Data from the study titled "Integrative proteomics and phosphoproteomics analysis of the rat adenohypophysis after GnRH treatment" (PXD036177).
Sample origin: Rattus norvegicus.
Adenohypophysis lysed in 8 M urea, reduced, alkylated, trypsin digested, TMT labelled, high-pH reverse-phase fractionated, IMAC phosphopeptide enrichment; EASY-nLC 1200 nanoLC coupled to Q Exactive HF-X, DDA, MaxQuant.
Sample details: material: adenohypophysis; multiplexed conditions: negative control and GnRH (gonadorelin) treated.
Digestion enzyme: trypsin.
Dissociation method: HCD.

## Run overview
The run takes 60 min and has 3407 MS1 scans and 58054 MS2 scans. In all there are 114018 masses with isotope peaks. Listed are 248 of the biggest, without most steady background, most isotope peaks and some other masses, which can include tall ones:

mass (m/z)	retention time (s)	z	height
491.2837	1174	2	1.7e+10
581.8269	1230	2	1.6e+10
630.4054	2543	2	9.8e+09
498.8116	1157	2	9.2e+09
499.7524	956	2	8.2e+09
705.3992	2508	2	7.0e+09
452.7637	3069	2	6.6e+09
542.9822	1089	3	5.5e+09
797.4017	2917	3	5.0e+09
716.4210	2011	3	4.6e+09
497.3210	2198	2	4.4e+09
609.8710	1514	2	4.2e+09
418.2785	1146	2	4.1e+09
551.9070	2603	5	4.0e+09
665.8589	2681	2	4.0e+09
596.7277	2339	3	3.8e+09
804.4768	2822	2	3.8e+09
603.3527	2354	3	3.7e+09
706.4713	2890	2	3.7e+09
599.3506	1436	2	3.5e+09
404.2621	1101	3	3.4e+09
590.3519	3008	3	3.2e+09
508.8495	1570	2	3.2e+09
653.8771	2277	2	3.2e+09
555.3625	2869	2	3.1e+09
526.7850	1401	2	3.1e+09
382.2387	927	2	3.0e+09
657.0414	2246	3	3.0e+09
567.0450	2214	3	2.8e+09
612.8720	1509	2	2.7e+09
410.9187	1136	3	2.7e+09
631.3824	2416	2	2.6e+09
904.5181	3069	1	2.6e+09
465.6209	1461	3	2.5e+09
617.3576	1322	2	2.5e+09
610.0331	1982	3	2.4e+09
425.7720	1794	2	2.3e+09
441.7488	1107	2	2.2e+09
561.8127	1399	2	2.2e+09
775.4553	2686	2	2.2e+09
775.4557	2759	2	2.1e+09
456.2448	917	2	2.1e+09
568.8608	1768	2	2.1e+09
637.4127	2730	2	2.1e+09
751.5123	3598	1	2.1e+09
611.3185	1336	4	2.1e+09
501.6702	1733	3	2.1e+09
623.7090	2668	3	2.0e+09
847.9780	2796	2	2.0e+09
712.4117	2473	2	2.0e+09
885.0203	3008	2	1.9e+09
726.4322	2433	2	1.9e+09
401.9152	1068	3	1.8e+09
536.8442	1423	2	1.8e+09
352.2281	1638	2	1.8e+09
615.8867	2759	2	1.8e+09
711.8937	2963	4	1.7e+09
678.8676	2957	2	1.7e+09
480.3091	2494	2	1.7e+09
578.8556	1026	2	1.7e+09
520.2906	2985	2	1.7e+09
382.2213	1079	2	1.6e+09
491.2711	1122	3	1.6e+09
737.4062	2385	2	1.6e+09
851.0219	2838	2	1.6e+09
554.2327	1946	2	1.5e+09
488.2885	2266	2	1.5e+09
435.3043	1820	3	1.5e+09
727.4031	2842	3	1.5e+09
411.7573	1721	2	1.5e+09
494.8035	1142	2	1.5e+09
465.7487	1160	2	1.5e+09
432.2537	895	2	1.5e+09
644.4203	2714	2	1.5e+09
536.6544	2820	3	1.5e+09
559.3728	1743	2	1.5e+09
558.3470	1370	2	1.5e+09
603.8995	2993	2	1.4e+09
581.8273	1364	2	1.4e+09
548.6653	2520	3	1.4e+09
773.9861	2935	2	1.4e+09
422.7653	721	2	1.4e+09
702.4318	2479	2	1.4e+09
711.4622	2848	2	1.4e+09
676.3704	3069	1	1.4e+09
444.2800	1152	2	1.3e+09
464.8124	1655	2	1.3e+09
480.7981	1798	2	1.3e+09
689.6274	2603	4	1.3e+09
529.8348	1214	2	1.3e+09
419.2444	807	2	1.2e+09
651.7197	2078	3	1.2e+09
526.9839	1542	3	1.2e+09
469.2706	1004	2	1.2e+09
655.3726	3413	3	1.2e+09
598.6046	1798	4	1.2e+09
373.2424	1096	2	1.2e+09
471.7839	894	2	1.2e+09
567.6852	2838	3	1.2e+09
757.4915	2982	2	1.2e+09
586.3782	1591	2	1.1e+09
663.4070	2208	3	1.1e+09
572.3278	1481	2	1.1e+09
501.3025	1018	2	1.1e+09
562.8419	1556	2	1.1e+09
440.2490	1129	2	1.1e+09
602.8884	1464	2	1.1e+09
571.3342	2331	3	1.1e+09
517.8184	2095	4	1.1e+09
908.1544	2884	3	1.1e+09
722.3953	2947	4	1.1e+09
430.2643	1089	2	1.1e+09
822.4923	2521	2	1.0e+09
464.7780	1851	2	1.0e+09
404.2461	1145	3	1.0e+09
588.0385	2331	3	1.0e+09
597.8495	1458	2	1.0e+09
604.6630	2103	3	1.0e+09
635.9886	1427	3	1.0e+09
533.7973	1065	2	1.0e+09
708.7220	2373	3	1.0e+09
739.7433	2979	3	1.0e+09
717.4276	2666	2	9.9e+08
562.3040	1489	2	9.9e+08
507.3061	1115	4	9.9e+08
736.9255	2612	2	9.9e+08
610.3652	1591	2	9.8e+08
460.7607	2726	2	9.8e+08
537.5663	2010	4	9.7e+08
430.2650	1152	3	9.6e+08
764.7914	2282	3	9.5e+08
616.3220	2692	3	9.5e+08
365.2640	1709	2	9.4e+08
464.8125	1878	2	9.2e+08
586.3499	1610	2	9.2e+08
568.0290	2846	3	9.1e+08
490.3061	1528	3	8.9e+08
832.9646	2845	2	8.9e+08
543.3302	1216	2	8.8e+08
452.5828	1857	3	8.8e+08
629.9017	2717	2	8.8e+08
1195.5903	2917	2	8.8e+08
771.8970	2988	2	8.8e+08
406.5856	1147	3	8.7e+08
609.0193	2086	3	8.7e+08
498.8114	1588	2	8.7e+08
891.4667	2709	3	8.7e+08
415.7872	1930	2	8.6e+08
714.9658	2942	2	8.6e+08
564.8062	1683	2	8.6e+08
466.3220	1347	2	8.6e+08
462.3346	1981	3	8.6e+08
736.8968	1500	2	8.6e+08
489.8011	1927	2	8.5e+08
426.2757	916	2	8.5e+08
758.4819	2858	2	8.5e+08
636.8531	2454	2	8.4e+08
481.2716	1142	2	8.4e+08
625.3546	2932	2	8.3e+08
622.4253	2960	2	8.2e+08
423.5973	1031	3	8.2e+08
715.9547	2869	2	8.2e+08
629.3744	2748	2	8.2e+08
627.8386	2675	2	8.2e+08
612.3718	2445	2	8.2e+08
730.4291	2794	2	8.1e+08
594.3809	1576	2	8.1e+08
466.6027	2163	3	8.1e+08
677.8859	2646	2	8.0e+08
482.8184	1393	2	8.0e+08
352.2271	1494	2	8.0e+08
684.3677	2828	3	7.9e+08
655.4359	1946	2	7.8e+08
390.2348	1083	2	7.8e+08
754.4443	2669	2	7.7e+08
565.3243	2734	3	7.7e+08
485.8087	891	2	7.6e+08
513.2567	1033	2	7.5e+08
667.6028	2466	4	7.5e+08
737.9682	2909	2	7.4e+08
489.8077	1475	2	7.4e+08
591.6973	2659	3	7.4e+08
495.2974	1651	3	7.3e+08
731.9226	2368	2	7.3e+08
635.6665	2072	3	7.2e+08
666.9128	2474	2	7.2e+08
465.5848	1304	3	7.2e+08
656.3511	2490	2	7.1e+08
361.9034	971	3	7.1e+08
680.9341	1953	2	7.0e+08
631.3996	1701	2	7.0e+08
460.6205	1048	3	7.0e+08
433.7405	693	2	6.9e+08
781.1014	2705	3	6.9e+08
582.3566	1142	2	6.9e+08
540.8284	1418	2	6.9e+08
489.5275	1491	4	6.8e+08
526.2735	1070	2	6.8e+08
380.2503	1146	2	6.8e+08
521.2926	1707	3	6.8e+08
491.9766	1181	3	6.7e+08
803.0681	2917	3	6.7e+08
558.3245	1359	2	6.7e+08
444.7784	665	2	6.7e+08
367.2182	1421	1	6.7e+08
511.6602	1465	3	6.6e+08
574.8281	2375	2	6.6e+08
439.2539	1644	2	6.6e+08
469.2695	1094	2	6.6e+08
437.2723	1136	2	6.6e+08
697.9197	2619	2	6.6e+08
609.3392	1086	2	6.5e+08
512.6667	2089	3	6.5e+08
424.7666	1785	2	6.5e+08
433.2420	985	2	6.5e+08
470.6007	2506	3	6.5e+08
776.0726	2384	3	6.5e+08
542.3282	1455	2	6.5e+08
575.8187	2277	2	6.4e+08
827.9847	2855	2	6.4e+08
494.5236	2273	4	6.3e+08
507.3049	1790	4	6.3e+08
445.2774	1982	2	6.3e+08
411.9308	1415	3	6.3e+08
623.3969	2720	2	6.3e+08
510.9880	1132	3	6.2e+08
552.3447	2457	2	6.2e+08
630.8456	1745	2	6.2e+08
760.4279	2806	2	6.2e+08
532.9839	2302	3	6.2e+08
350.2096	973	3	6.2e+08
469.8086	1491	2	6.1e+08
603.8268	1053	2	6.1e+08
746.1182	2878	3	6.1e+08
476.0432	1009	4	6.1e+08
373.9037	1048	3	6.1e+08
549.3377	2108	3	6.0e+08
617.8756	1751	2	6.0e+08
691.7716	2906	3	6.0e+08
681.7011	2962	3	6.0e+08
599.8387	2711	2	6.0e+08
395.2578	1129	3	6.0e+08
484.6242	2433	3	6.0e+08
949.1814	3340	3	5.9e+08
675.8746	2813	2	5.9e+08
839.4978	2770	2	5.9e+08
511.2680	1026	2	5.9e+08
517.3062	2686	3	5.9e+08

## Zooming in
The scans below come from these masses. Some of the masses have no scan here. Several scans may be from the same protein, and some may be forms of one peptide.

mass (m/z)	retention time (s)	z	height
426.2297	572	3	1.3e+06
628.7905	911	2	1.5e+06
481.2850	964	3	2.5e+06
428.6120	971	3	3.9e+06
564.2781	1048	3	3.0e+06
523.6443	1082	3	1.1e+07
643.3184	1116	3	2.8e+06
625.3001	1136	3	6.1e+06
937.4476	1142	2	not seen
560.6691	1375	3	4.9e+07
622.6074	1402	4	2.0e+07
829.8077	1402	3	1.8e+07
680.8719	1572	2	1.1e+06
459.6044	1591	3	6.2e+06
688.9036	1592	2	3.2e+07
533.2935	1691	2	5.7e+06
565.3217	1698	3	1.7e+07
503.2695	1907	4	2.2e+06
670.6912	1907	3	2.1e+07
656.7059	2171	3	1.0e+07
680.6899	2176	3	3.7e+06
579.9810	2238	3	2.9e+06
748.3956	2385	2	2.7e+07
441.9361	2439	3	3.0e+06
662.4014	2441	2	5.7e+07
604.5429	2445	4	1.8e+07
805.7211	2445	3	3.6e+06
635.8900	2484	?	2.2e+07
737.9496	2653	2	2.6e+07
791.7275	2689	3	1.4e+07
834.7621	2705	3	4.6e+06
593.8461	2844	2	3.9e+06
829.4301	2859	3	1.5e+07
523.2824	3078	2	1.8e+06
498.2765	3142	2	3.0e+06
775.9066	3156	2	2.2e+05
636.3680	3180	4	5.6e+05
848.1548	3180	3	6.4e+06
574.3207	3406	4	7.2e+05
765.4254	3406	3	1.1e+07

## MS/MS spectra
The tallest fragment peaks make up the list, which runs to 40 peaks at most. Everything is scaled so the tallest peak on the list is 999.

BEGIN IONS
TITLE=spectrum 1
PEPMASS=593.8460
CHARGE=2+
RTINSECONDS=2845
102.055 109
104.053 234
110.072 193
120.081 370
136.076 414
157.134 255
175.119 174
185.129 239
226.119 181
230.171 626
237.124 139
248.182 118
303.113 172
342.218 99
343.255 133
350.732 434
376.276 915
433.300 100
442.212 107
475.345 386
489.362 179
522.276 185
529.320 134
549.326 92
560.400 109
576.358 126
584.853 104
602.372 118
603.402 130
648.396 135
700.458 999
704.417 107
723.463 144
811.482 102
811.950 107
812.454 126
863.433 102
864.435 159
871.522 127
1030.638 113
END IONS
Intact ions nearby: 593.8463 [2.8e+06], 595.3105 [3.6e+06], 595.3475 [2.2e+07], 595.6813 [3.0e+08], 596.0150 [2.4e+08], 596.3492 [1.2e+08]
Sequences that fit: not identified

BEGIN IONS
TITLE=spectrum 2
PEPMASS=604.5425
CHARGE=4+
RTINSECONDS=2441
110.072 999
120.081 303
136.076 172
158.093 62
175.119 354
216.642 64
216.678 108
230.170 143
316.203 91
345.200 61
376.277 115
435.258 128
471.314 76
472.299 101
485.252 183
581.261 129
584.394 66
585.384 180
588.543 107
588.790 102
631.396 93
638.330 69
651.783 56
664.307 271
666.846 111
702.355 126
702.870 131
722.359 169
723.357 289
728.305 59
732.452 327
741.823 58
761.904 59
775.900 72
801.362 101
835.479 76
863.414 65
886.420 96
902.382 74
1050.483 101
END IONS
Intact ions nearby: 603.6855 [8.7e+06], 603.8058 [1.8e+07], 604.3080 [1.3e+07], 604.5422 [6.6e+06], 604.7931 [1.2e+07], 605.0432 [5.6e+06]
Sequences that fit:
#1 [TMT6plex]-IELFHYQDGAFHM[Oxidation]QYDR - 0.99
From: Protein disulfide-isomerase A5 (Pdia5, Q5I0H9)
Matched peaks:
imm. H 110.072
imm. F 120.081
imm. Y 136.076
y1-NH3 158.093
y1 175.119
cleaved tag 230.170
b5++ 435.258
b2 472.299
b3 585.384
precursor-CH4SO++++ 588.543
precursor-CH4SO++++ isotope 588.790
b8++ 638.330
y5-CH4SO 664.307
b9++ 666.846
b10++ 702.355
y5 728.305
b4 732.452
b11++ 775.900
y6-CH4SO 801.362

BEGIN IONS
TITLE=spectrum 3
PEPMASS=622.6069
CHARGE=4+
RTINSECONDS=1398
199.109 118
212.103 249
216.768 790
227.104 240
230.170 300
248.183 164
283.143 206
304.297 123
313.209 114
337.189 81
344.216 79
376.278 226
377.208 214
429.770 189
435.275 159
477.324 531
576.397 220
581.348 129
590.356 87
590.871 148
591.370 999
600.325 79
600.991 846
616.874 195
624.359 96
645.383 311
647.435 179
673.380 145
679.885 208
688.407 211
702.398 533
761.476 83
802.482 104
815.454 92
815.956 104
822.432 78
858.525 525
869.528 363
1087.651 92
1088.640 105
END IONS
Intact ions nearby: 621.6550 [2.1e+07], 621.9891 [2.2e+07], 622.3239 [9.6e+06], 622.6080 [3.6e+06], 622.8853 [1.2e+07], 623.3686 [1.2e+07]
Sequences that fit:
#1 [TMT6plex]-K[TMT6plex]TEAATTAGNPEPNAVTK[TMT6plex] - 0.99
From: Microtubule-associated protein (Map4, A0A8L2QPR2)
Matched peaks:
cleaved tag 230.170
int PNA 283.143
y1 376.278
y6++ 429.770
y2 477.324
y3 576.397
b7++ 581.348
b8++ 616.874
b9++ 645.383
y4 647.435
b10++ 702.398
y5 761.476
b12++ 815.454
b12++ isotope 815.956
y6 858.525

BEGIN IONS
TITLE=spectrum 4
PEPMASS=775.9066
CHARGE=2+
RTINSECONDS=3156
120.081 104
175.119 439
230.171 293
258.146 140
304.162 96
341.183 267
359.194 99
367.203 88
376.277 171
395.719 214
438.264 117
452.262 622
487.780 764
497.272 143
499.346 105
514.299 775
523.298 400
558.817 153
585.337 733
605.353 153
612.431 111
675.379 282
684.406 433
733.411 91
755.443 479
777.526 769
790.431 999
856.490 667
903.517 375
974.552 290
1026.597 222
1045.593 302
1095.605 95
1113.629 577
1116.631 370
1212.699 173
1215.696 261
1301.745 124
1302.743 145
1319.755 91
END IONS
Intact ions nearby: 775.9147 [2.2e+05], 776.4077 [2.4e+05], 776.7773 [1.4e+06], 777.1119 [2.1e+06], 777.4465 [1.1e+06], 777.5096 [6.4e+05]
Sequences that fit: no reliable match

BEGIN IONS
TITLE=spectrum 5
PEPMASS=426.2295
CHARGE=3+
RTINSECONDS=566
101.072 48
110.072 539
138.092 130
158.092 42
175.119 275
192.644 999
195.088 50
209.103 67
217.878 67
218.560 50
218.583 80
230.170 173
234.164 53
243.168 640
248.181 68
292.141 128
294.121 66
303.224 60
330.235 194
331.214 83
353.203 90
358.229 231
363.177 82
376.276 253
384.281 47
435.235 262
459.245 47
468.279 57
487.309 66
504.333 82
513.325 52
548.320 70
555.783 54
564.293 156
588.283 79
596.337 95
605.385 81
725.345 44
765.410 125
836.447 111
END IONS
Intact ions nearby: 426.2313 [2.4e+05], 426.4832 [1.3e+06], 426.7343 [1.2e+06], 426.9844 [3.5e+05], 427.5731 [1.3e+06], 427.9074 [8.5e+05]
Sequences that fit:
#1 [TMT6plex]-QPPHEHFR - 0.99
From: RNA-binding protein 12B-A-like (LOC120102832, A0A8I6ADB2)
Matched peaks:
imm. Q 101.072
imm. H 110.072
y1-NH3 158.092
y1 175.119
cleaved tag 230.170
a1 330.235
b1 358.229
y5++ 363.177
y3 459.245
y4 588.283
y5 725.345

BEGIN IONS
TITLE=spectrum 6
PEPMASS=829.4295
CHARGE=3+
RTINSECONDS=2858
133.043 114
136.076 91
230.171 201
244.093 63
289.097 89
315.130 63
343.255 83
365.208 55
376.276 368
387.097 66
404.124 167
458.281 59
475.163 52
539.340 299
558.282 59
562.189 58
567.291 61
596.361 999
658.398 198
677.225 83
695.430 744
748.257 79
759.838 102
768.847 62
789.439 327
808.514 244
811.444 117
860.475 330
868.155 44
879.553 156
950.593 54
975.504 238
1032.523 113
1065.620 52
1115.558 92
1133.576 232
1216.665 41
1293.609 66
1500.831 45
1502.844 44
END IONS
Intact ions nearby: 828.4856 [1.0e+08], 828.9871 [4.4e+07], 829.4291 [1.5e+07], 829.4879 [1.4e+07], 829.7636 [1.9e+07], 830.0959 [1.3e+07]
Sequences that fit:
#1 [TMT6plex]-IDSLMADGTC[Carbamidomethyl]QDAAIVGYK[TMT6plex] - 0.99
From: Profilin-1 (Pfn1, P62963)
Matched peaks:
imm. C(cam) 133.043
imm. Y 136.076
cleaved tag 230.171
int QD 244.093
int C[Carbamidomethyl]Q 289.097
int QDA 315.130
b1 343.255
y1 376.276
int C[Carbamidomethyl]QD 404.124
b2 458.281
int C[Carbamidomethyl]QDA 475.163
y2 539.340
y3 596.361
b4 658.398
y4 695.430
b5 789.439
y5 808.514
b6 860.475
y6 879.553
y7 950.593
b7 975.504
b8 1032.523
y8 1065.620
b9-H2O 1115.558
b9 1133.576
b10 1293.609

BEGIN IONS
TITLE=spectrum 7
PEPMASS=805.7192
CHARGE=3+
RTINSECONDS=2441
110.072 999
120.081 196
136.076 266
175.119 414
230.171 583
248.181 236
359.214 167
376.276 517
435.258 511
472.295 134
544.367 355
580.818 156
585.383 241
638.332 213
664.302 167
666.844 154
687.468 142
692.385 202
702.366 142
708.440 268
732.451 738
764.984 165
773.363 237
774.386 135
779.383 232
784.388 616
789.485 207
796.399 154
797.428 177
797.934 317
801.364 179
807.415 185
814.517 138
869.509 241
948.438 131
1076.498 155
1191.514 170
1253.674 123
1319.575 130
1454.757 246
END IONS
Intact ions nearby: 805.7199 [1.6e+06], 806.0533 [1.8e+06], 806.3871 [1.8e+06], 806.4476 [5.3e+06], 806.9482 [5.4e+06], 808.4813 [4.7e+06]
Same neutral mass as scan 2, in a different charge state and at about the same time. The peaks in common include scan 2's b2, b3, b4, b5++, b8++, b9++, b10++ and y1.
Sequences that fit:
#1 [TMT6plex]-IELFHYQDGAFHM[Oxidation]QYDR - 0.99
From: Protein disulfide-isomerase A5 (Pdia5, Q5I0H9)
Matched peaks:
imm. H 110.072
imm. F 120.081
imm. Y 136.076
y1 175.119
cleaved tag 230.171
b5++ 435.258
b2 472.295
b7++ 580.818
b3 585.383
b8++ 638.332
y5-CH4SO 664.302
b9++ 666.844
b10++ 702.366
b4 732.451
precursor-CH4SO+++ 784.388
y6-CH4SO 801.364
b5 869.509
y7-CH4SO 948.438
y9-CH4SO 1076.498
y10-CH4SO 1191.514
y11-CH4SO 1319.575

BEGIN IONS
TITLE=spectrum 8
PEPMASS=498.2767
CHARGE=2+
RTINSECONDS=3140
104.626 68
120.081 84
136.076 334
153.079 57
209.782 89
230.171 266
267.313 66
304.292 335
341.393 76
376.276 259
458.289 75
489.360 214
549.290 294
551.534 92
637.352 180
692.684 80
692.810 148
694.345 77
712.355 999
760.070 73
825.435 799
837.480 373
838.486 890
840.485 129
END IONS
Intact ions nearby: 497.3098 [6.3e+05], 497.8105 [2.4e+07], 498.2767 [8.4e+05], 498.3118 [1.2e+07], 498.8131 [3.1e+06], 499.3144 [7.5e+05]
Sequences that fit: no peptide assigned

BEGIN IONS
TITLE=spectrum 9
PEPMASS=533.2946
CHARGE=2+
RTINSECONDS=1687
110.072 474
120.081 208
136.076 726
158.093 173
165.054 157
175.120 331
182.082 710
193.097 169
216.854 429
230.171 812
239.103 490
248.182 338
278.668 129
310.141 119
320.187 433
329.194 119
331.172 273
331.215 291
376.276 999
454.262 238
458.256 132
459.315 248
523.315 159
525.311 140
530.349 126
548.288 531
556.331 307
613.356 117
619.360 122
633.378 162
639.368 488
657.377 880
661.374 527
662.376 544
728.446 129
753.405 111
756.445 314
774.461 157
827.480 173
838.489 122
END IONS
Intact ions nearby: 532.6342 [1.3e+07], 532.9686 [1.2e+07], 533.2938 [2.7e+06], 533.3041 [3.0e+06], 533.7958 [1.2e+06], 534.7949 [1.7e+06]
Sequences that fit:
#1 [TMT6plex]-TPQTVAGY - 0.99
From: Lanosterol 14-alpha demethylase (Cyp51a1, Q64654)
Matched peaks:
imm. Y 136.076
y1 182.082
cleaved tag 230.171
y2 239.103
y3 310.141
b1 331.215
b3 556.331
b4-H2O 639.368
b4 657.377
a5 728.446
b5 756.445
b6 827.480

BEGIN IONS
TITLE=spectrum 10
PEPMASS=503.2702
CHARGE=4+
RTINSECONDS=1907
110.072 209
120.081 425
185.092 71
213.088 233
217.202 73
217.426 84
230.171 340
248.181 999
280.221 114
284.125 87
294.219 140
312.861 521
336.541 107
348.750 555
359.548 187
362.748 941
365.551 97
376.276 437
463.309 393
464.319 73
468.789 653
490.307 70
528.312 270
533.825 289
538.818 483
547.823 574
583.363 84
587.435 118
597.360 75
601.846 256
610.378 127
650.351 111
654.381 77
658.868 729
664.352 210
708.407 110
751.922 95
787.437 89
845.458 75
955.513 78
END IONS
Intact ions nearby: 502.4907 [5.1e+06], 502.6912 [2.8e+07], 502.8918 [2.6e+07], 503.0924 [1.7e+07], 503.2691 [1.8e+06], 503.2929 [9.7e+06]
Sequences that fit:
#1 [TMT6plex]-AISAHFDDSSSSSLK[TMT6plex] - 0.60
#2 something else - 0.40
From: Core histone macro-H2A (Macroh2a2, B1WC28), if the peptide is right
Matched peaks:
imm. H 110.072
imm. F 120.081
cleaved tag 230.171
y1 376.276

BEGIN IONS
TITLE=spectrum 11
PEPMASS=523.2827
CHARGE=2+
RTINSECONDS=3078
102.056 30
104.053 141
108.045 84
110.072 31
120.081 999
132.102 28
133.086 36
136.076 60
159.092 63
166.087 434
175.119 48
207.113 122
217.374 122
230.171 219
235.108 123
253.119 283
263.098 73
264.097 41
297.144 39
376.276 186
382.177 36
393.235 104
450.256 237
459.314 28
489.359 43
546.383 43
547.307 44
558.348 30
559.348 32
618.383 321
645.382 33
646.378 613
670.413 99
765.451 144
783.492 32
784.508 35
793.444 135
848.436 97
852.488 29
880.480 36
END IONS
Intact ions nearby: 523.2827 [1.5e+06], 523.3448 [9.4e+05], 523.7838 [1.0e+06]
Sequences that fit:
#1 [TMT6plex]-YGPVFSF - 0.99
From: Lanosterol 14-alpha demethylase (Cyp51a1, Q64654)
Matched peaks:
imm. F 120.081
imm. Y 136.076
y1 166.087
cleaved tag 230.171
y2-H2O 235.108
y2 253.119
y3-H2O 382.177
b1 393.235
b2 450.256
b3 547.307
a4 618.383
b4 646.378
a5 765.451
b5 793.444
a6 852.488
b6 880.480

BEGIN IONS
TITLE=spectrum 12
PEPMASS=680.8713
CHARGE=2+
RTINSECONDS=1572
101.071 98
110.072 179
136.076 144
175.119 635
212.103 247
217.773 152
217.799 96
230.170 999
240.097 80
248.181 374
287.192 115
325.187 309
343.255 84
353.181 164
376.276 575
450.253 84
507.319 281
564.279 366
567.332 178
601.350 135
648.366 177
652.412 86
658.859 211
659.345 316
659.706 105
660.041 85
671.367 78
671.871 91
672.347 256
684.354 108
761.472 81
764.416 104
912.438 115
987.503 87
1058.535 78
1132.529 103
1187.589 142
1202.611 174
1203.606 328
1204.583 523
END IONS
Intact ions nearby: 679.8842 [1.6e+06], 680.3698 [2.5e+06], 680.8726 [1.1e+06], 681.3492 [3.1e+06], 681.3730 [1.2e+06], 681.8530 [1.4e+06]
Sequences that fit: no confident match

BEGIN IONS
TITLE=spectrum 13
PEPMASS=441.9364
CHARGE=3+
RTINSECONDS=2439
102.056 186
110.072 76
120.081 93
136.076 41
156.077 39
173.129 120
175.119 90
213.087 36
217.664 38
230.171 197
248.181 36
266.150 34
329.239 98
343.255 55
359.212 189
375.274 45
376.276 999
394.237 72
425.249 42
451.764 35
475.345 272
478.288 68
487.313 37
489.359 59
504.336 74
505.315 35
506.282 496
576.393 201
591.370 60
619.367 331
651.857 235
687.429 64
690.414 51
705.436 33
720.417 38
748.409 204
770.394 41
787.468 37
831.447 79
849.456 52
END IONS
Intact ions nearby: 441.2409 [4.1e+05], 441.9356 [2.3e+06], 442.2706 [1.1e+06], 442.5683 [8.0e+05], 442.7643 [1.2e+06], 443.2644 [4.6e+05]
Sequences that fit:
#1 [TMT6plex]-EFLETVK[TMT6plex] - 0.99
From: Core histone macro-H2A (Macroh2a2, B1WC28)
Matched peaks:
imm. E 102.056
imm. F 120.081
cleaved tag 230.171
b1 359.212
y1 376.276
y2 475.345
a2 478.288
b2 506.282
y3 576.393
a3 591.370
b3 619.367
y4-H2O 687.429
y4 705.436
a4 720.417
b4 748.409
b5-H2O 831.447
b5 849.456

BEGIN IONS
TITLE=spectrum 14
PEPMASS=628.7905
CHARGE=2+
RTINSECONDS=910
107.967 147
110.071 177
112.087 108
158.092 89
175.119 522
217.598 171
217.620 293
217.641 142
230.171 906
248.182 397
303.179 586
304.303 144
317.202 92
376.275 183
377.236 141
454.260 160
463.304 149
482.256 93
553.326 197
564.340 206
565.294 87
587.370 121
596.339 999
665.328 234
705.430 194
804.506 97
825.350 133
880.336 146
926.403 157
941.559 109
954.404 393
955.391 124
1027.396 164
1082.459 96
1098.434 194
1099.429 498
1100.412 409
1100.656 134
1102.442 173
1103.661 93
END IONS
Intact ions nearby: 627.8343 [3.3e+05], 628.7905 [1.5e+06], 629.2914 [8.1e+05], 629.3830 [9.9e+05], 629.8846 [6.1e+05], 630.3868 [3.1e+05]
Sequences that fit:
#1 [TMT6plex]-FC[Carbamidomethyl]QC[Carbamidomethyl]EQR - 0.99
From: Inositol-trisphosphate 3-kinase C (Itpkc, Q80ZG2)
Matched peaks:
imm. R-NH3 112.087
y1-NH3 158.092
y1 175.119
cleaved tag 230.171
y2 303.179
b1 377.236
b3 665.328
b4 825.350
y6 880.336
a5 926.403
b5 954.404
b6 1082.459
Probably mixed in: [TMT6plex]-SHVIESK[TMT6plex] (2+), giving y1 376.275, b2 454.260, y2 463.304, b3 553.326, y4 705.430, y5 804.506, y6 941.559

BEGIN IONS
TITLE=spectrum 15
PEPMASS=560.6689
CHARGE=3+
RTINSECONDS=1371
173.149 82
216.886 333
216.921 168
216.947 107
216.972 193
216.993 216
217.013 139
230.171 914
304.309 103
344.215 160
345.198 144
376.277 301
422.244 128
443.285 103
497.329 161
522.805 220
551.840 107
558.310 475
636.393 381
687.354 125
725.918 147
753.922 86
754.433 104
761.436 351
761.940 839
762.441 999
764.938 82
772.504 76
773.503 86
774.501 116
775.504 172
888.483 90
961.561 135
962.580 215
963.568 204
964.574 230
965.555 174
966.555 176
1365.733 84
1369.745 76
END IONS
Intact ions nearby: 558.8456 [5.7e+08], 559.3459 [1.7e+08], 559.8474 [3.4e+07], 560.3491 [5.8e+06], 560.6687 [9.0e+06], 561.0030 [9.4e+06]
Sequences that fit:
#1 [TMT6plex]-NVDEK[TMT6plex]PYK[TMT6plex] - 0.99
From: Zinc finger protein 22 (Znf22, Q9ERU2)
Matched peaks:
cleaved tag 230.171
b1 344.215
y1 376.277
b2 443.285
y4++ 497.329
b5++ 522.805
b3 558.310
y3 636.393
b4 687.354

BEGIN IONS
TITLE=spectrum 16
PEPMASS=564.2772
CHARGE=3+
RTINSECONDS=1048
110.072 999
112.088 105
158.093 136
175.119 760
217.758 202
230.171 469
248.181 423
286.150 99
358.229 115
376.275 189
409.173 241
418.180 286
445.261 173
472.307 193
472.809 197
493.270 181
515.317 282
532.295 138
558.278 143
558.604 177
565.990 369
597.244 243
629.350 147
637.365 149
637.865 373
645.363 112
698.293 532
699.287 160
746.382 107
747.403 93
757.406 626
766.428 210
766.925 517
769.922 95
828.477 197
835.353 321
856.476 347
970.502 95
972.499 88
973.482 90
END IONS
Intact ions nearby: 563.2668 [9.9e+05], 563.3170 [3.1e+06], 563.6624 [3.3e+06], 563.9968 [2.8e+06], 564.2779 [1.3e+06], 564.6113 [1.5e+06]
Sequences that fit:
#1 [TMT6plex]-QSPSAGVHTFC[Carbamidomethyl]DR - 0.99
From: WD and tetratricopeptide repeats protein 1 (Wdtc1, A6ISW4)
Matched peaks:
imm. H 110.072
imm. R-NH3 112.088
y1-NH3 158.093
y1 175.119
cleaved tag 230.171
b1 358.229
y6-H2O++ 409.173
y6++ 418.180
b2 445.261
precursor-H2O+++ 558.278
precursor-NH3+++ 558.604
y4 597.244
b4 629.350
y5 698.293
b6 757.406
a7 828.477
y6 835.353
b7 856.476

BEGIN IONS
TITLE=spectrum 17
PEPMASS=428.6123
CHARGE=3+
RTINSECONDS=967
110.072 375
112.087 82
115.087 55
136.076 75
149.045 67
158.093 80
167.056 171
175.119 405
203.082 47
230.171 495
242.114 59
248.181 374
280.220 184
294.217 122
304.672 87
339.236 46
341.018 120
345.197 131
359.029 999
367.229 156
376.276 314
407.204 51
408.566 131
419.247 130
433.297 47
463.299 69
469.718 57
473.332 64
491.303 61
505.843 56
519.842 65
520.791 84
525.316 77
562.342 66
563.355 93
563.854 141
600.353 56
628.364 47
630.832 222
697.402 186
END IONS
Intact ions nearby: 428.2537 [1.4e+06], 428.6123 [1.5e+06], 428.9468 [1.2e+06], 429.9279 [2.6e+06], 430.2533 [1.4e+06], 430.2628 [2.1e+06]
Sequences that fit:
#1 [TMT6plex]-K[TMT6plex]PPSGIAR - 0.80
#2 something else - 0.20
Matched peaks:
imm. R-NH3 112.087
y1-NH3 158.093
y1 175.119
cleaved tag 230.171
b1++ 294.217
b5++ 463.299
b6++ 519.842
y6 600.353
y7 697.402

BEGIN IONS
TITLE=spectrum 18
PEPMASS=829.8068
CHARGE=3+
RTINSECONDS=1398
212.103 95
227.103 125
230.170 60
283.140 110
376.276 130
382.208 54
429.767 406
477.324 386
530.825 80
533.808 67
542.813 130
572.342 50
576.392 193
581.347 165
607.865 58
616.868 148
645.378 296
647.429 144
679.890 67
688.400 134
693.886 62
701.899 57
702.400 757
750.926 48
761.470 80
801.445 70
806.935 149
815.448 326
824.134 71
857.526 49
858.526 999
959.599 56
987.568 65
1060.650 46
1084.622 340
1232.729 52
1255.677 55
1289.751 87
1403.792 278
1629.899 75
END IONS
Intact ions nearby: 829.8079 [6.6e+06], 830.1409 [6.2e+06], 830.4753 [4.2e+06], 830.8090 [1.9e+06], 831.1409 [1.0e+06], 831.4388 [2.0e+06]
The same neutral mass as scan 3, at another charge and at about the same time. Shared peaks include scan 3's b12++, y1, y2, y3, y4, y5, y6 and y6++.
Sequences that fit:
#1 [TMT6plex]-K[TMT6plex]TEAATTAGNPEPNAVTK[TMT6plex] - 0.99
From: Microtubule-associated protein (Map4, A0A8L2QPR2)
Matched peaks:
int NP 212.103
int PE 227.103
cleaved tag 230.170
int PNA 283.140
y1 376.276
int PNAV 382.208
y6++ 429.767
y2 477.324
b6++ 530.825
y8-H2O++ 533.808
y8++ 542.813
b7-H2O++ 572.342
y3 576.392
b7++ 581.347
b8-H2O++ 607.865
b8++ 616.868
b9++ 645.378
y4 647.429
b10-NH3++ 693.886
b10++ 702.400
b11++ 750.926
y5 761.470
b12-NH3++ 806.935
b12++ 815.448
precursor-NH3+++ 824.134
y6 858.526
b5 959.599
y7 987.568
b6 1060.650
y8 1084.622
b8 1232.729
y10 1255.677
b9 1289.751
b10 1403.792
b12 1629.899

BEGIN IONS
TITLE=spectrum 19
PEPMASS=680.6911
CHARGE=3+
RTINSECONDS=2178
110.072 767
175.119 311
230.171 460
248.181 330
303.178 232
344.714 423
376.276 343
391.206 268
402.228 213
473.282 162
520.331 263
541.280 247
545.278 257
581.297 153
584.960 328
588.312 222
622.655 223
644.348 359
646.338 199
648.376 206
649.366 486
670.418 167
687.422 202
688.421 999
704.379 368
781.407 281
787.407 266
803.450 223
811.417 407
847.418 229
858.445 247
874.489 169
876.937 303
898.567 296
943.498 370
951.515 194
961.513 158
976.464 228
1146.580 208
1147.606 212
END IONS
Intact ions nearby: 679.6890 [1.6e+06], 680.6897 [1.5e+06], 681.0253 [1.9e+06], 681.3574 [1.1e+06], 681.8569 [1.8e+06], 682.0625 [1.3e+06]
Sequences that fit:
#1 [TMT6plex]-QC[Carbamidomethyl]LTDELGLHVQQNR - 0.99
From: SET binding factor 2 (Sbf2, A0A8I6A009)
Matched peaks:
imm. H 110.072
y1 175.119
cleaved tag 230.171
y6++ 391.206
y4 545.278
y10-H2O++ 588.312
y5 644.348
y6 781.407
b5 847.418
y8 951.515
b6 976.464
b8 1146.580

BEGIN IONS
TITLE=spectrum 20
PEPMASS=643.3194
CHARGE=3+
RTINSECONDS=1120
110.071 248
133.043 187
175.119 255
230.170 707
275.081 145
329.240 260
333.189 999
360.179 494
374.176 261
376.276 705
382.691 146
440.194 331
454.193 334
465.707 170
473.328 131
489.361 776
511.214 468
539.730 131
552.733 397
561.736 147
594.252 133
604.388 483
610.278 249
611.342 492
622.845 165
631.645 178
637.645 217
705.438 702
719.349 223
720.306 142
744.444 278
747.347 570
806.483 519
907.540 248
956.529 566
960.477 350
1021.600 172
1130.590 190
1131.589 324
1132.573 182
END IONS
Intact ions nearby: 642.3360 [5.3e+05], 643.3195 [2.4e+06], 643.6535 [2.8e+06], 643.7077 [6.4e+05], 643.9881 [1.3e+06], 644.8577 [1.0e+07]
Sequences that fit:
#1 [TMT6plex]-YC[Carbamidomethyl]GHC[Carbamidomethyl]NTTTDIK[TMT6plex] - 0.99
From: WD and tetratricopeptide repeats protein 1 (Wdtc1, A6ISW4)
Matched peaks:
imm. H 110.071
imm. C(cam) 133.043
cleaved tag 230.170
int C[Carbamidomethyl]N 275.081
b4++ 374.176
y1 376.276
b5++ 454.193
y2 489.361
b6++ 511.214
b7-H2O++ 552.733
b7++ 561.736
y3 604.388
precursor-NH3+++ 637.645
y4 705.438
a4 719.349
b10++ 720.306
b4 747.347
y5 806.483
y6 907.540

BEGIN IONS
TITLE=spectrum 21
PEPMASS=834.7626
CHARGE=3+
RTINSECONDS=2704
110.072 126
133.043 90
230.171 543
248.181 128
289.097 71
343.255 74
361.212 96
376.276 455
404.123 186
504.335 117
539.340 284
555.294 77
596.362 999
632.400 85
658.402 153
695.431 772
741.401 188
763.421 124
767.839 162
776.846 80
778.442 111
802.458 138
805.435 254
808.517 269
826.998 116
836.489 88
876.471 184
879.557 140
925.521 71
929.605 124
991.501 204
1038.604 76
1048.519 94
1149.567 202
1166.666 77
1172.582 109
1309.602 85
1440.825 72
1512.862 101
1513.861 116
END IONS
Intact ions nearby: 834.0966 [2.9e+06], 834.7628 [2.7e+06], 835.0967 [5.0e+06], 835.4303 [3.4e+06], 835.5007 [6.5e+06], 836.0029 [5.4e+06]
Compared with scan 6, the neutral mass is about 16.00 Da heavier. The peaks in common include scan 6's b1, b4, y1, y2, y3, y4, y5 and y6. Moved by the same mass: that scan's b5 to 805.435, b6 to 876.471, b7 to 991.501, b8 to 1048.519, b9 to 1149.567.
Sequences that fit:
#1 [TMT6plex]-IDSLM[Oxidation]ADGTC[Carbamidomethyl]QDAAIVGYK[TMT6plex] - 0.99
From: Profilin-1 (Pfn1, P62963)
Matched peaks:
imm. C(cam) 133.043
cleaved tag 230.171
int C[Carbamidomethyl]Q 289.097
b1 343.255
y1 376.276
int C[Carbamidomethyl]QD 404.123
y2 539.340
y3 596.362
b4 658.402
y4 695.431
b5 805.435
y5 808.517
b6 876.471
y6 879.557
b7 991.501
b8 1048.519
b9 1149.567
b10 1309.602

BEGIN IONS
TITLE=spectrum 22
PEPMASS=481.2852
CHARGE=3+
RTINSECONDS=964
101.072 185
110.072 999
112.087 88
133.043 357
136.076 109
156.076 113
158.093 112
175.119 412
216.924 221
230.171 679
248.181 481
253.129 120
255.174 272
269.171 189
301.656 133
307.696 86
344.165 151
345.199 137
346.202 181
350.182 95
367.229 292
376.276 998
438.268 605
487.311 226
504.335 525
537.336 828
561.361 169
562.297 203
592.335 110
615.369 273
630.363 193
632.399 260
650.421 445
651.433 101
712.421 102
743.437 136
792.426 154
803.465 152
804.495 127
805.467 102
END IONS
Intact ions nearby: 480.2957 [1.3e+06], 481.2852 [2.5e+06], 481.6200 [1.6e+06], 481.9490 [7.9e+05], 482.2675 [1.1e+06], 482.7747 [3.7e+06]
Sequences that fit:
#1 [TMT6plex]-HAVLC[Carbamidomethyl]QQK[TMT6plex] - 0.99
From: Tetratricopeptide repeat protein 17 (Ttc17, B5DEL3)
Matched peaks:
imm. Q 101.072
imm. H 110.072
imm. C(cam) 133.043
cleaved tag 230.171
b3++ 269.171
b1 367.229
y1 376.276
b2 438.268
y2-NH3 487.311
y2 504.335
b3 537.336
y3-NH3 615.369
y3 632.399
b4 650.421
y4 792.426

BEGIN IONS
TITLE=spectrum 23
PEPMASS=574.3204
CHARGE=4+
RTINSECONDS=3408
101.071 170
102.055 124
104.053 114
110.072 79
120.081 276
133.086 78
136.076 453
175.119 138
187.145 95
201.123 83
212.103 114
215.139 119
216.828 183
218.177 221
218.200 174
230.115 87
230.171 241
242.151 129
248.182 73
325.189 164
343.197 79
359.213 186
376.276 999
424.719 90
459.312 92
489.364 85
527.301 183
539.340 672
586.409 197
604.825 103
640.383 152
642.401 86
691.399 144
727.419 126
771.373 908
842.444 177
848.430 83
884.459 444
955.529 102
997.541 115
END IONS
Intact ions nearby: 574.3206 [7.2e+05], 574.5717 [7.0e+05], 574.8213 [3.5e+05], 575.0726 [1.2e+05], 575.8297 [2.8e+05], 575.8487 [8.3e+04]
Sequences that fit:
#1 [TMT6plex]-EPAEDILQTLLDSTYK[TMT6plex] - 0.99
From: Lanosterol 14-alpha demethylase (Cyp51a1, Q64654)
Matched peaks:
imm. Q 101.071
imm. E 102.055
imm. Y 136.076
int TL-CO 187.145
int QT-H2O 212.103
int TL 215.139
int QT 230.115
cleaved tag 230.171
int LQ 242.151
int LQT-H2O 325.189
int LQT 343.197
b1 359.213
y1 376.276
b3 527.301
y2 539.340
y3 640.383
y4 727.419
b5 771.373
y5 842.444
b6 884.459
y6 955.529
b7 997.541

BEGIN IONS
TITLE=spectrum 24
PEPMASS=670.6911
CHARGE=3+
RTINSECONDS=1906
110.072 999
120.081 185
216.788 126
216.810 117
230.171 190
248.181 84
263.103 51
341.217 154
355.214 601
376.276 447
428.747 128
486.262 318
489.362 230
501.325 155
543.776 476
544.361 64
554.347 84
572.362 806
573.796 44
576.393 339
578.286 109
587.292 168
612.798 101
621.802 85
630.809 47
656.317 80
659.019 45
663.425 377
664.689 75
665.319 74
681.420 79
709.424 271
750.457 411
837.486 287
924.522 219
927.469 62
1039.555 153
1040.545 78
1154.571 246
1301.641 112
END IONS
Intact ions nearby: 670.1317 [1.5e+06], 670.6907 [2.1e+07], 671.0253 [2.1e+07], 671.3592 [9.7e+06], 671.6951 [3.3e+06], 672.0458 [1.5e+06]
Sequences that fit:
#1 [TMT6plex]-AISAHFDDSSSSSLK[TMT6plex] - 0.99
From: Core histone macro-H2A (Macroh2a2, B1WC28)
Matched peaks:
imm. H 110.072
imm. F 120.081
cleaved tag 230.171
int FD 263.103
b5++ 355.214
y1 376.276
b6++ 428.747
b7++ 486.262
y2 489.362
b3 501.325
b8++ 543.776
b4-H2O 554.347
b4 572.362
y3 576.393
b9-H2O++ 578.286
b9++ 587.292
b10-H2O++ 621.802
b10++ 630.809
y4 663.425
precursor-H2O+++ 664.689
b11-H2O++ 665.319
b5 709.424
y5 750.457
y6 837.486
y7 924.522
y8 1039.555
y9 1154.571
y10 1301.641

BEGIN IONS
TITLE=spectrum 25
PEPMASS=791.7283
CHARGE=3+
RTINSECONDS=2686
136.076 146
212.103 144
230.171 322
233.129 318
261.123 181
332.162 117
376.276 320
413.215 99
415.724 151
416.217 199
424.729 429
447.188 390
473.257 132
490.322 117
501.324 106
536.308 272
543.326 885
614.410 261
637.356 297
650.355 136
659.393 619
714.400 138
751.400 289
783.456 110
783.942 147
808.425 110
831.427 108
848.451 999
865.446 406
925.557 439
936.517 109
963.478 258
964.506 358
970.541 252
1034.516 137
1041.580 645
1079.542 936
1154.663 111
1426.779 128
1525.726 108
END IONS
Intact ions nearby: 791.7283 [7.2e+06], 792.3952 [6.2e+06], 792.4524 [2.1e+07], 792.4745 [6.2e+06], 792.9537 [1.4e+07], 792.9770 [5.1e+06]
Sequences that fit:
#1 [TMT6plex]-FLC[Carbamidomethyl]TGGVDPYADPNTC[Carbamidomethyl]K[TMT6plex] - 0.99
From: Complement C2 (Q7TP05)
Matched peaks:
imm. Y 136.076
int PN 212.103
cleaved tag 230.171
int PY-CO 233.129
int PY 261.123
int PYA 332.162
y1 376.276
y5-H2O++ 415.724
y5-NH3++ 416.217
y5++ 424.729
int DPYA 447.188
b2 490.322
y2 536.308
y3 637.356
b3 650.355
b4 751.400
b5 808.425
y5-NH3 831.427
y5 848.451
b6 865.446
a7 936.517
y6 963.478
b7 964.506
y7 1034.516
b8 1079.542
b12 1525.726
Probably mixed in: [TMT6plex]-NELQLVDLPTGR (2+), giving b2 473.257, y5 543.326, b4 714.400, b7 1041.580, b8 1154.663

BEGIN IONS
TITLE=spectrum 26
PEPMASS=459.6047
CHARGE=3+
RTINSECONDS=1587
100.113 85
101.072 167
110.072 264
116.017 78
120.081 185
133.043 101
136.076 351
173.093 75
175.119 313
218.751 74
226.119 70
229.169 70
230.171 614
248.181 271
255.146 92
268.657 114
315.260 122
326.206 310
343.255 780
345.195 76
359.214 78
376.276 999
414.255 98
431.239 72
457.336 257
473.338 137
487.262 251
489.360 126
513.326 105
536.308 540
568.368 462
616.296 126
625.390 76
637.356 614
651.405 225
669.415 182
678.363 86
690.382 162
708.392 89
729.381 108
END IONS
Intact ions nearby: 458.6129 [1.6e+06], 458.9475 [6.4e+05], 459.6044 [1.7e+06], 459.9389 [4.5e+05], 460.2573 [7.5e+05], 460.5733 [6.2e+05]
Sequences that fit:
#1 [TMT6plex]-LPQTATC[Carbamidomethyl]K[TMT6plex] - 0.99
From: Complement C2 (Q7TP05)
Matched peaks:
imm. Q 101.072
imm. C(cam) 133.043
int TA 173.093
int PQ 226.119
cleaved tag 230.171
y2++ 268.657
a1 315.260
b1 343.255
y1 376.276
y2 536.308
b3 568.368
y3 637.356
b4-H2O 651.405
b4 669.415
y4-H2O 690.382
y4 708.392

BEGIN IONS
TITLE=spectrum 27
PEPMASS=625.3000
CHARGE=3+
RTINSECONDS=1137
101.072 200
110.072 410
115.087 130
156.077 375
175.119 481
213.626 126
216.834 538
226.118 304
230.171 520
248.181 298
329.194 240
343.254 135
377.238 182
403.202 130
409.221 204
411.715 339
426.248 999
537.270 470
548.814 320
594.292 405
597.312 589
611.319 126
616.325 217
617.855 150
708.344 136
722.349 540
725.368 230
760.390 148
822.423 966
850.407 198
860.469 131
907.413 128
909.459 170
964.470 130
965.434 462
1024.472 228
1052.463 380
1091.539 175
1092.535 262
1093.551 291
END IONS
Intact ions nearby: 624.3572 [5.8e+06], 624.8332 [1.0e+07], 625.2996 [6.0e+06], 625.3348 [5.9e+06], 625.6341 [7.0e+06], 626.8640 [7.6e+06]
Sequences that fit:
#1 [TMT6plex]-FC[Carbamidomethyl]GQQDSPQGNPPGR - 0.99
From: Complement C1r subcomponent (C1r, B5DEH7)
Matched peaks:
imm. Q 101.072
y1 175.119
y4++ 213.626
int PQ 226.118
cleaved tag 230.171
y3 329.194
b1 377.238
y8-NH3++ 403.202
y4-NH3 409.221
y8++ 411.715
y4 426.248
b2 537.270
b3 594.292
y6 597.312
y7-NH3 708.344
b4 722.349
y7 725.368
y8 822.423
b5 850.407
y9 909.459
b6 965.434
y10 1024.472
b7 1052.463

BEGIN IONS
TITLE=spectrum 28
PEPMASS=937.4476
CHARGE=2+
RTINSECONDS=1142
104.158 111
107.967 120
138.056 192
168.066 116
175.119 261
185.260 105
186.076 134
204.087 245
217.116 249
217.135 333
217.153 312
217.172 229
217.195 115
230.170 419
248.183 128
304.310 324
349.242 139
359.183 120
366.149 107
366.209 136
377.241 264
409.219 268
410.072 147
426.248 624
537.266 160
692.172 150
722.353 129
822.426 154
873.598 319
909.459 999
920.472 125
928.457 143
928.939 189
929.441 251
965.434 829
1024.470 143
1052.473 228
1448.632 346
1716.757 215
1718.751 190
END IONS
Same neutral mass as scan 27, at another charge and at about the same time. Recurring here: scan 27's b4, b6, b7, y1, y4, y8, y9 and y10.
Sequences that fit:
#1 [TMT6plex]-FC[Carbamidomethyl]GQQDSPQGNPPGR - 0.99
From: Complement C1r subcomponent (C1r, B5DEH7)
Matched peaks:
y1 175.119
cleaved tag 230.170
a1 349.242
b1 377.241
y4-NH3 409.219
y4 426.248
b2 537.266
b4 722.353
y8 822.426
y9 909.459
precursor-H2O++ 928.457
precursor-NH3++ 928.939
precursor-NH3++ isotope 929.441
b6 965.434
y10 1024.470
b7 1052.473
b11 1448.632

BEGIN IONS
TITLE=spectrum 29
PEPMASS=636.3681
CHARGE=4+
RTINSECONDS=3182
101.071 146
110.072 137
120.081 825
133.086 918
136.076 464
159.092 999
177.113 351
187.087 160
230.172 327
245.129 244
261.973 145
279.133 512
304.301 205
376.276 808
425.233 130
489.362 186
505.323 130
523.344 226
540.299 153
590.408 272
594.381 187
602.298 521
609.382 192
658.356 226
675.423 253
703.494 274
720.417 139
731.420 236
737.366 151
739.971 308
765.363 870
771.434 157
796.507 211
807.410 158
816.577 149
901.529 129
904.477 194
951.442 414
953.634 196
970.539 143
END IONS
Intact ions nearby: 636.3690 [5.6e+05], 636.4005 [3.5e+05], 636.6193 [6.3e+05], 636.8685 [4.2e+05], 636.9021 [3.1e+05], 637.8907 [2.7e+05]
Sequences that fit:
#1 [TMT6plex]-ADGEYWLGLQNLHLLTLK[TMT6plex] - 0.99
From: Microfibril associated protein 4 (Mfap4, G3V6A9)
Matched peaks:
imm. Q 101.071
imm. H 110.072
imm. Y 136.076
imm. W 159.092
cleaved tag 230.172
y1 376.276
y2 489.362
y3 590.408
b4 602.298
y4 703.494
a5 737.366
y11++ 739.971
b5 765.363
y12++ 796.507
y5 816.577
b6 951.442
y6 953.634

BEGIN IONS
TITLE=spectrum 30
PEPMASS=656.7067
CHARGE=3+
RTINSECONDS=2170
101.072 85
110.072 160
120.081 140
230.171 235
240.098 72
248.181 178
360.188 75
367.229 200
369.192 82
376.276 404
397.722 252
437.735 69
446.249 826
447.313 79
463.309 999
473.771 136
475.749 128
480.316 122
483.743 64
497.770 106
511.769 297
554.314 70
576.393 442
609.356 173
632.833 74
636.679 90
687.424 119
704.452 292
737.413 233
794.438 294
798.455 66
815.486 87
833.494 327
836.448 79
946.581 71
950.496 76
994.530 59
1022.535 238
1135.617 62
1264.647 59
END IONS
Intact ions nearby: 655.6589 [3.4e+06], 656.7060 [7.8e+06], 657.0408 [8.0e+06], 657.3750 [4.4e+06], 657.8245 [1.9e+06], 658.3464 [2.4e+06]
Sequences that fit:
#1 [TMT6plex]-HLEQGPMIEQLSK[TMT6plex] - 0.99
From: Large ribosomal subunit protein mL42 (Mrpl42, P0C2B9)
Matched peaks:
imm. Q 101.072
imm. H 110.072
cleaved tag 230.171
b1 367.229
y1 376.276
b5++ 397.722
b6-NH3++ 437.735
b6++ 446.249
y2 463.309
b2 480.316
b7++ 511.769
y3 576.393
b3 609.356
b9++ 632.833
y4-NH3 687.424
y4 704.452
b4 737.413
b5 794.438
y5-H2O 815.486
y5 833.494
y6 946.581
a7 994.530
b7 1022.535
b8 1135.617

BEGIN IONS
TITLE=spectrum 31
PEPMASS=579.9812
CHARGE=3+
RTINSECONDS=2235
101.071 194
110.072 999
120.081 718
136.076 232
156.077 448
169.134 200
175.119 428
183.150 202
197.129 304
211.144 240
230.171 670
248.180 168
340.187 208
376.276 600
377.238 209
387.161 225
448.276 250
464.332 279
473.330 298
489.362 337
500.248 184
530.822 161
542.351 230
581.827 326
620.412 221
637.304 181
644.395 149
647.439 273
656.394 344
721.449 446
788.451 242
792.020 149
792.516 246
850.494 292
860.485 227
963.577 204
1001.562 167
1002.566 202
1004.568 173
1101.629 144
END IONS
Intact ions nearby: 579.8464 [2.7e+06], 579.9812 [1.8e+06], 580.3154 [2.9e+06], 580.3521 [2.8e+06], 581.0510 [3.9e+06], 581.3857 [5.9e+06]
Sequences that fit:
#1 [TMT6plex]-IAQNFGLQHLSSGH - 0.99
From: Adenylate kinase 4, mitochondrial (Ak4, Q9WUS0)
Matched peaks:
imm. Q 101.071
imm. H 110.072
imm. F 120.081
y1 156.077
cleaved tag 230.171
y4 387.161
y5 500.248
b3 542.351
y6 637.304
b4 656.394
b6 860.485
b8 1101.629

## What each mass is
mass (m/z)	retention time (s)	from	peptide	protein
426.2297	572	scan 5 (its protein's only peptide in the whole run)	[TMT6plex]-QPPHEHFR	RNA-binding protein 12B-A-like (A0A8I6ADB2) (rests on one peptide)
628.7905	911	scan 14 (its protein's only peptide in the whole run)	[TMT6plex]-FC[Carbamidomethyl]QC[Carbamidomethyl]EQR	Itpkc (rests on one peptide)
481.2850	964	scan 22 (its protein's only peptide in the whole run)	[TMT6plex]-HAVLC[Carbamidomethyl]QQK[TMT6plex]	Ttc17 (rests on one peptide)
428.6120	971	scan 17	[TMT6plex]-K[TMT6plex]PPSGIAR (uncertain)	-
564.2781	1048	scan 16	[TMT6plex]-QSPSAGVHTFC[Carbamidomethyl]DR	Wdtc1
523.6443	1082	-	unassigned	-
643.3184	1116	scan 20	[TMT6plex]-YC[Carbamidomethyl]GHC[Carbamidomethyl]NTTTDIK[TMT6plex]	Wdtc1
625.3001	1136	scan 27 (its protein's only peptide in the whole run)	[TMT6plex]-FC[Carbamidomethyl]GQQDSPQGNPPGR	C1r (rests on one peptide)
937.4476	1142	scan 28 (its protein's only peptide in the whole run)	[TMT6plex]-FC[Carbamidomethyl]GQQDSPQGNPPGR	C1r (rests on one peptide)
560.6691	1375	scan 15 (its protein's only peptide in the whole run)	[TMT6plex]-NVDEK[TMT6plex]PYK[TMT6plex]	Znf22 (rests on one peptide)
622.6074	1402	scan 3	[TMT6plex]-K[TMT6plex]TEAATTAGNPEPNAVTK[TMT6plex]	Map4
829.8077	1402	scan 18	[TMT6plex]-K[TMT6plex]TEAATTAGNPEPNAVTK[TMT6plex]	Map4
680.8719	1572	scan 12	unassigned	-
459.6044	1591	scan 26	[TMT6plex]-LPQTATC[Carbamidomethyl]K[TMT6plex]	Complement C2 (Q7TP05)
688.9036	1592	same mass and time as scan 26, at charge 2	[TMT6plex]-LPQTATC[Carbamidomethyl]K[TMT6plex]	Complement C2 (Q7TP05)
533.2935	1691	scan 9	[TMT6plex]-TPQTVAGY	Cyp51a1
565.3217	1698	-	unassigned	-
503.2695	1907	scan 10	[TMT6plex]-AISAHFDDSSSSSLK[TMT6plex] (uncertain)	Macroh2a2, if the peptide is right
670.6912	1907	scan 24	[TMT6plex]-AISAHFDDSSSSSLK[TMT6plex]	Macroh2a2
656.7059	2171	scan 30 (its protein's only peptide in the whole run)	[TMT6plex]-HLEQGPMIEQLSK[TMT6plex]	Mrpl42 (rests on one peptide)
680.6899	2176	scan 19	[TMT6plex]-QC[Carbamidomethyl]LTDELGLHVQQNR	Sbf2
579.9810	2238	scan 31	[TMT6plex]-IAQNFGLQHLSSGH	Ak4
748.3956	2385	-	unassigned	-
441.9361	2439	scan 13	[TMT6plex]-EFLETVK[TMT6plex]	Macroh2a2
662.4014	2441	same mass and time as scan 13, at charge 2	[TMT6plex]-EFLETVK[TMT6plex]	Macroh2a2
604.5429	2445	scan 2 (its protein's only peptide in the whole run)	[TMT6plex]-IELFHYQDGAFHM[Oxidation]QYDR	Pdia5 (rests on one peptide)
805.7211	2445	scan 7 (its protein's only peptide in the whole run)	[TMT6plex]-IELFHYQDGAFHM[Oxidation]QYDR	Pdia5 (rests on one peptide)
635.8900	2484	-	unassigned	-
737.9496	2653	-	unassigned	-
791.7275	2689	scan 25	[TMT6plex]-FLC[Carbamidomethyl]TGGVDPYADPNTC[Carbamidomethyl]K[TMT6plex]	Complement C2 (Q7TP05)
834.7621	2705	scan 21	[TMT6plex]-IDSLM[Oxidation]ADGTC[Carbamidomethyl]QDAAIVGYK[TMT6plex]	Pfn1
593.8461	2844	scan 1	unassigned	-
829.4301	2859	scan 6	[TMT6plex]-IDSLMADGTC[Carbamidomethyl]QDAAIVGYK[TMT6plex]	Pfn1
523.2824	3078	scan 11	[TMT6plex]-YGPVFSF	Cyp51a1
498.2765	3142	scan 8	unassigned	-
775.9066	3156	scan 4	unassigned	-
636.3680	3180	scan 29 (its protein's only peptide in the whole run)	[TMT6plex]-ADGEYWLGLQNLHLLTLK[TMT6plex]	Mfap4 (rests on one peptide)
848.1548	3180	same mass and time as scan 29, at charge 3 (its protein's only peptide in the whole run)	[TMT6plex]-ADGEYWLGLQNLHLLTLK[TMT6plex]	Mfap4 (rests on one peptide)
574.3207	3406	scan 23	[TMT6plex]-EPAEDILQTLLDSTYK[TMT6plex]	Cyp51a1
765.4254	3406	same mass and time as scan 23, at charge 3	[TMT6plex]-EPAEDILQTLLDSTYK[TMT6plex]	Cyp51a1

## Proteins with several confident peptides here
- Scans 9, 11 and 23: 3 peptides of Lanosterol 14-alpha demethylase (Cyp51a1, Q64654). These scans cover residues 92-98, 276-291 and 386-393 of its 503 residues.
- Scans 13 and 24: 2 peptides of Core histone macro-H2A (Macroh2a2, B1WC28). These scans cover residues 240-246 and 333-347 of its 372 residues. Scan 10 may belong here too.
- Scans 16 and 20: 2 peptides of WD and tetratricopeptide repeats protein 1 (Wdtc1, A6ISW4). These scans cover residues 226-238 and 529-540 of its 676 residues.
- Scans 25 and 26: 2 peptides of Complement C2 (Q7TP05). These scans cover residues 961-968 and 1032-1048 of its 1116 residues.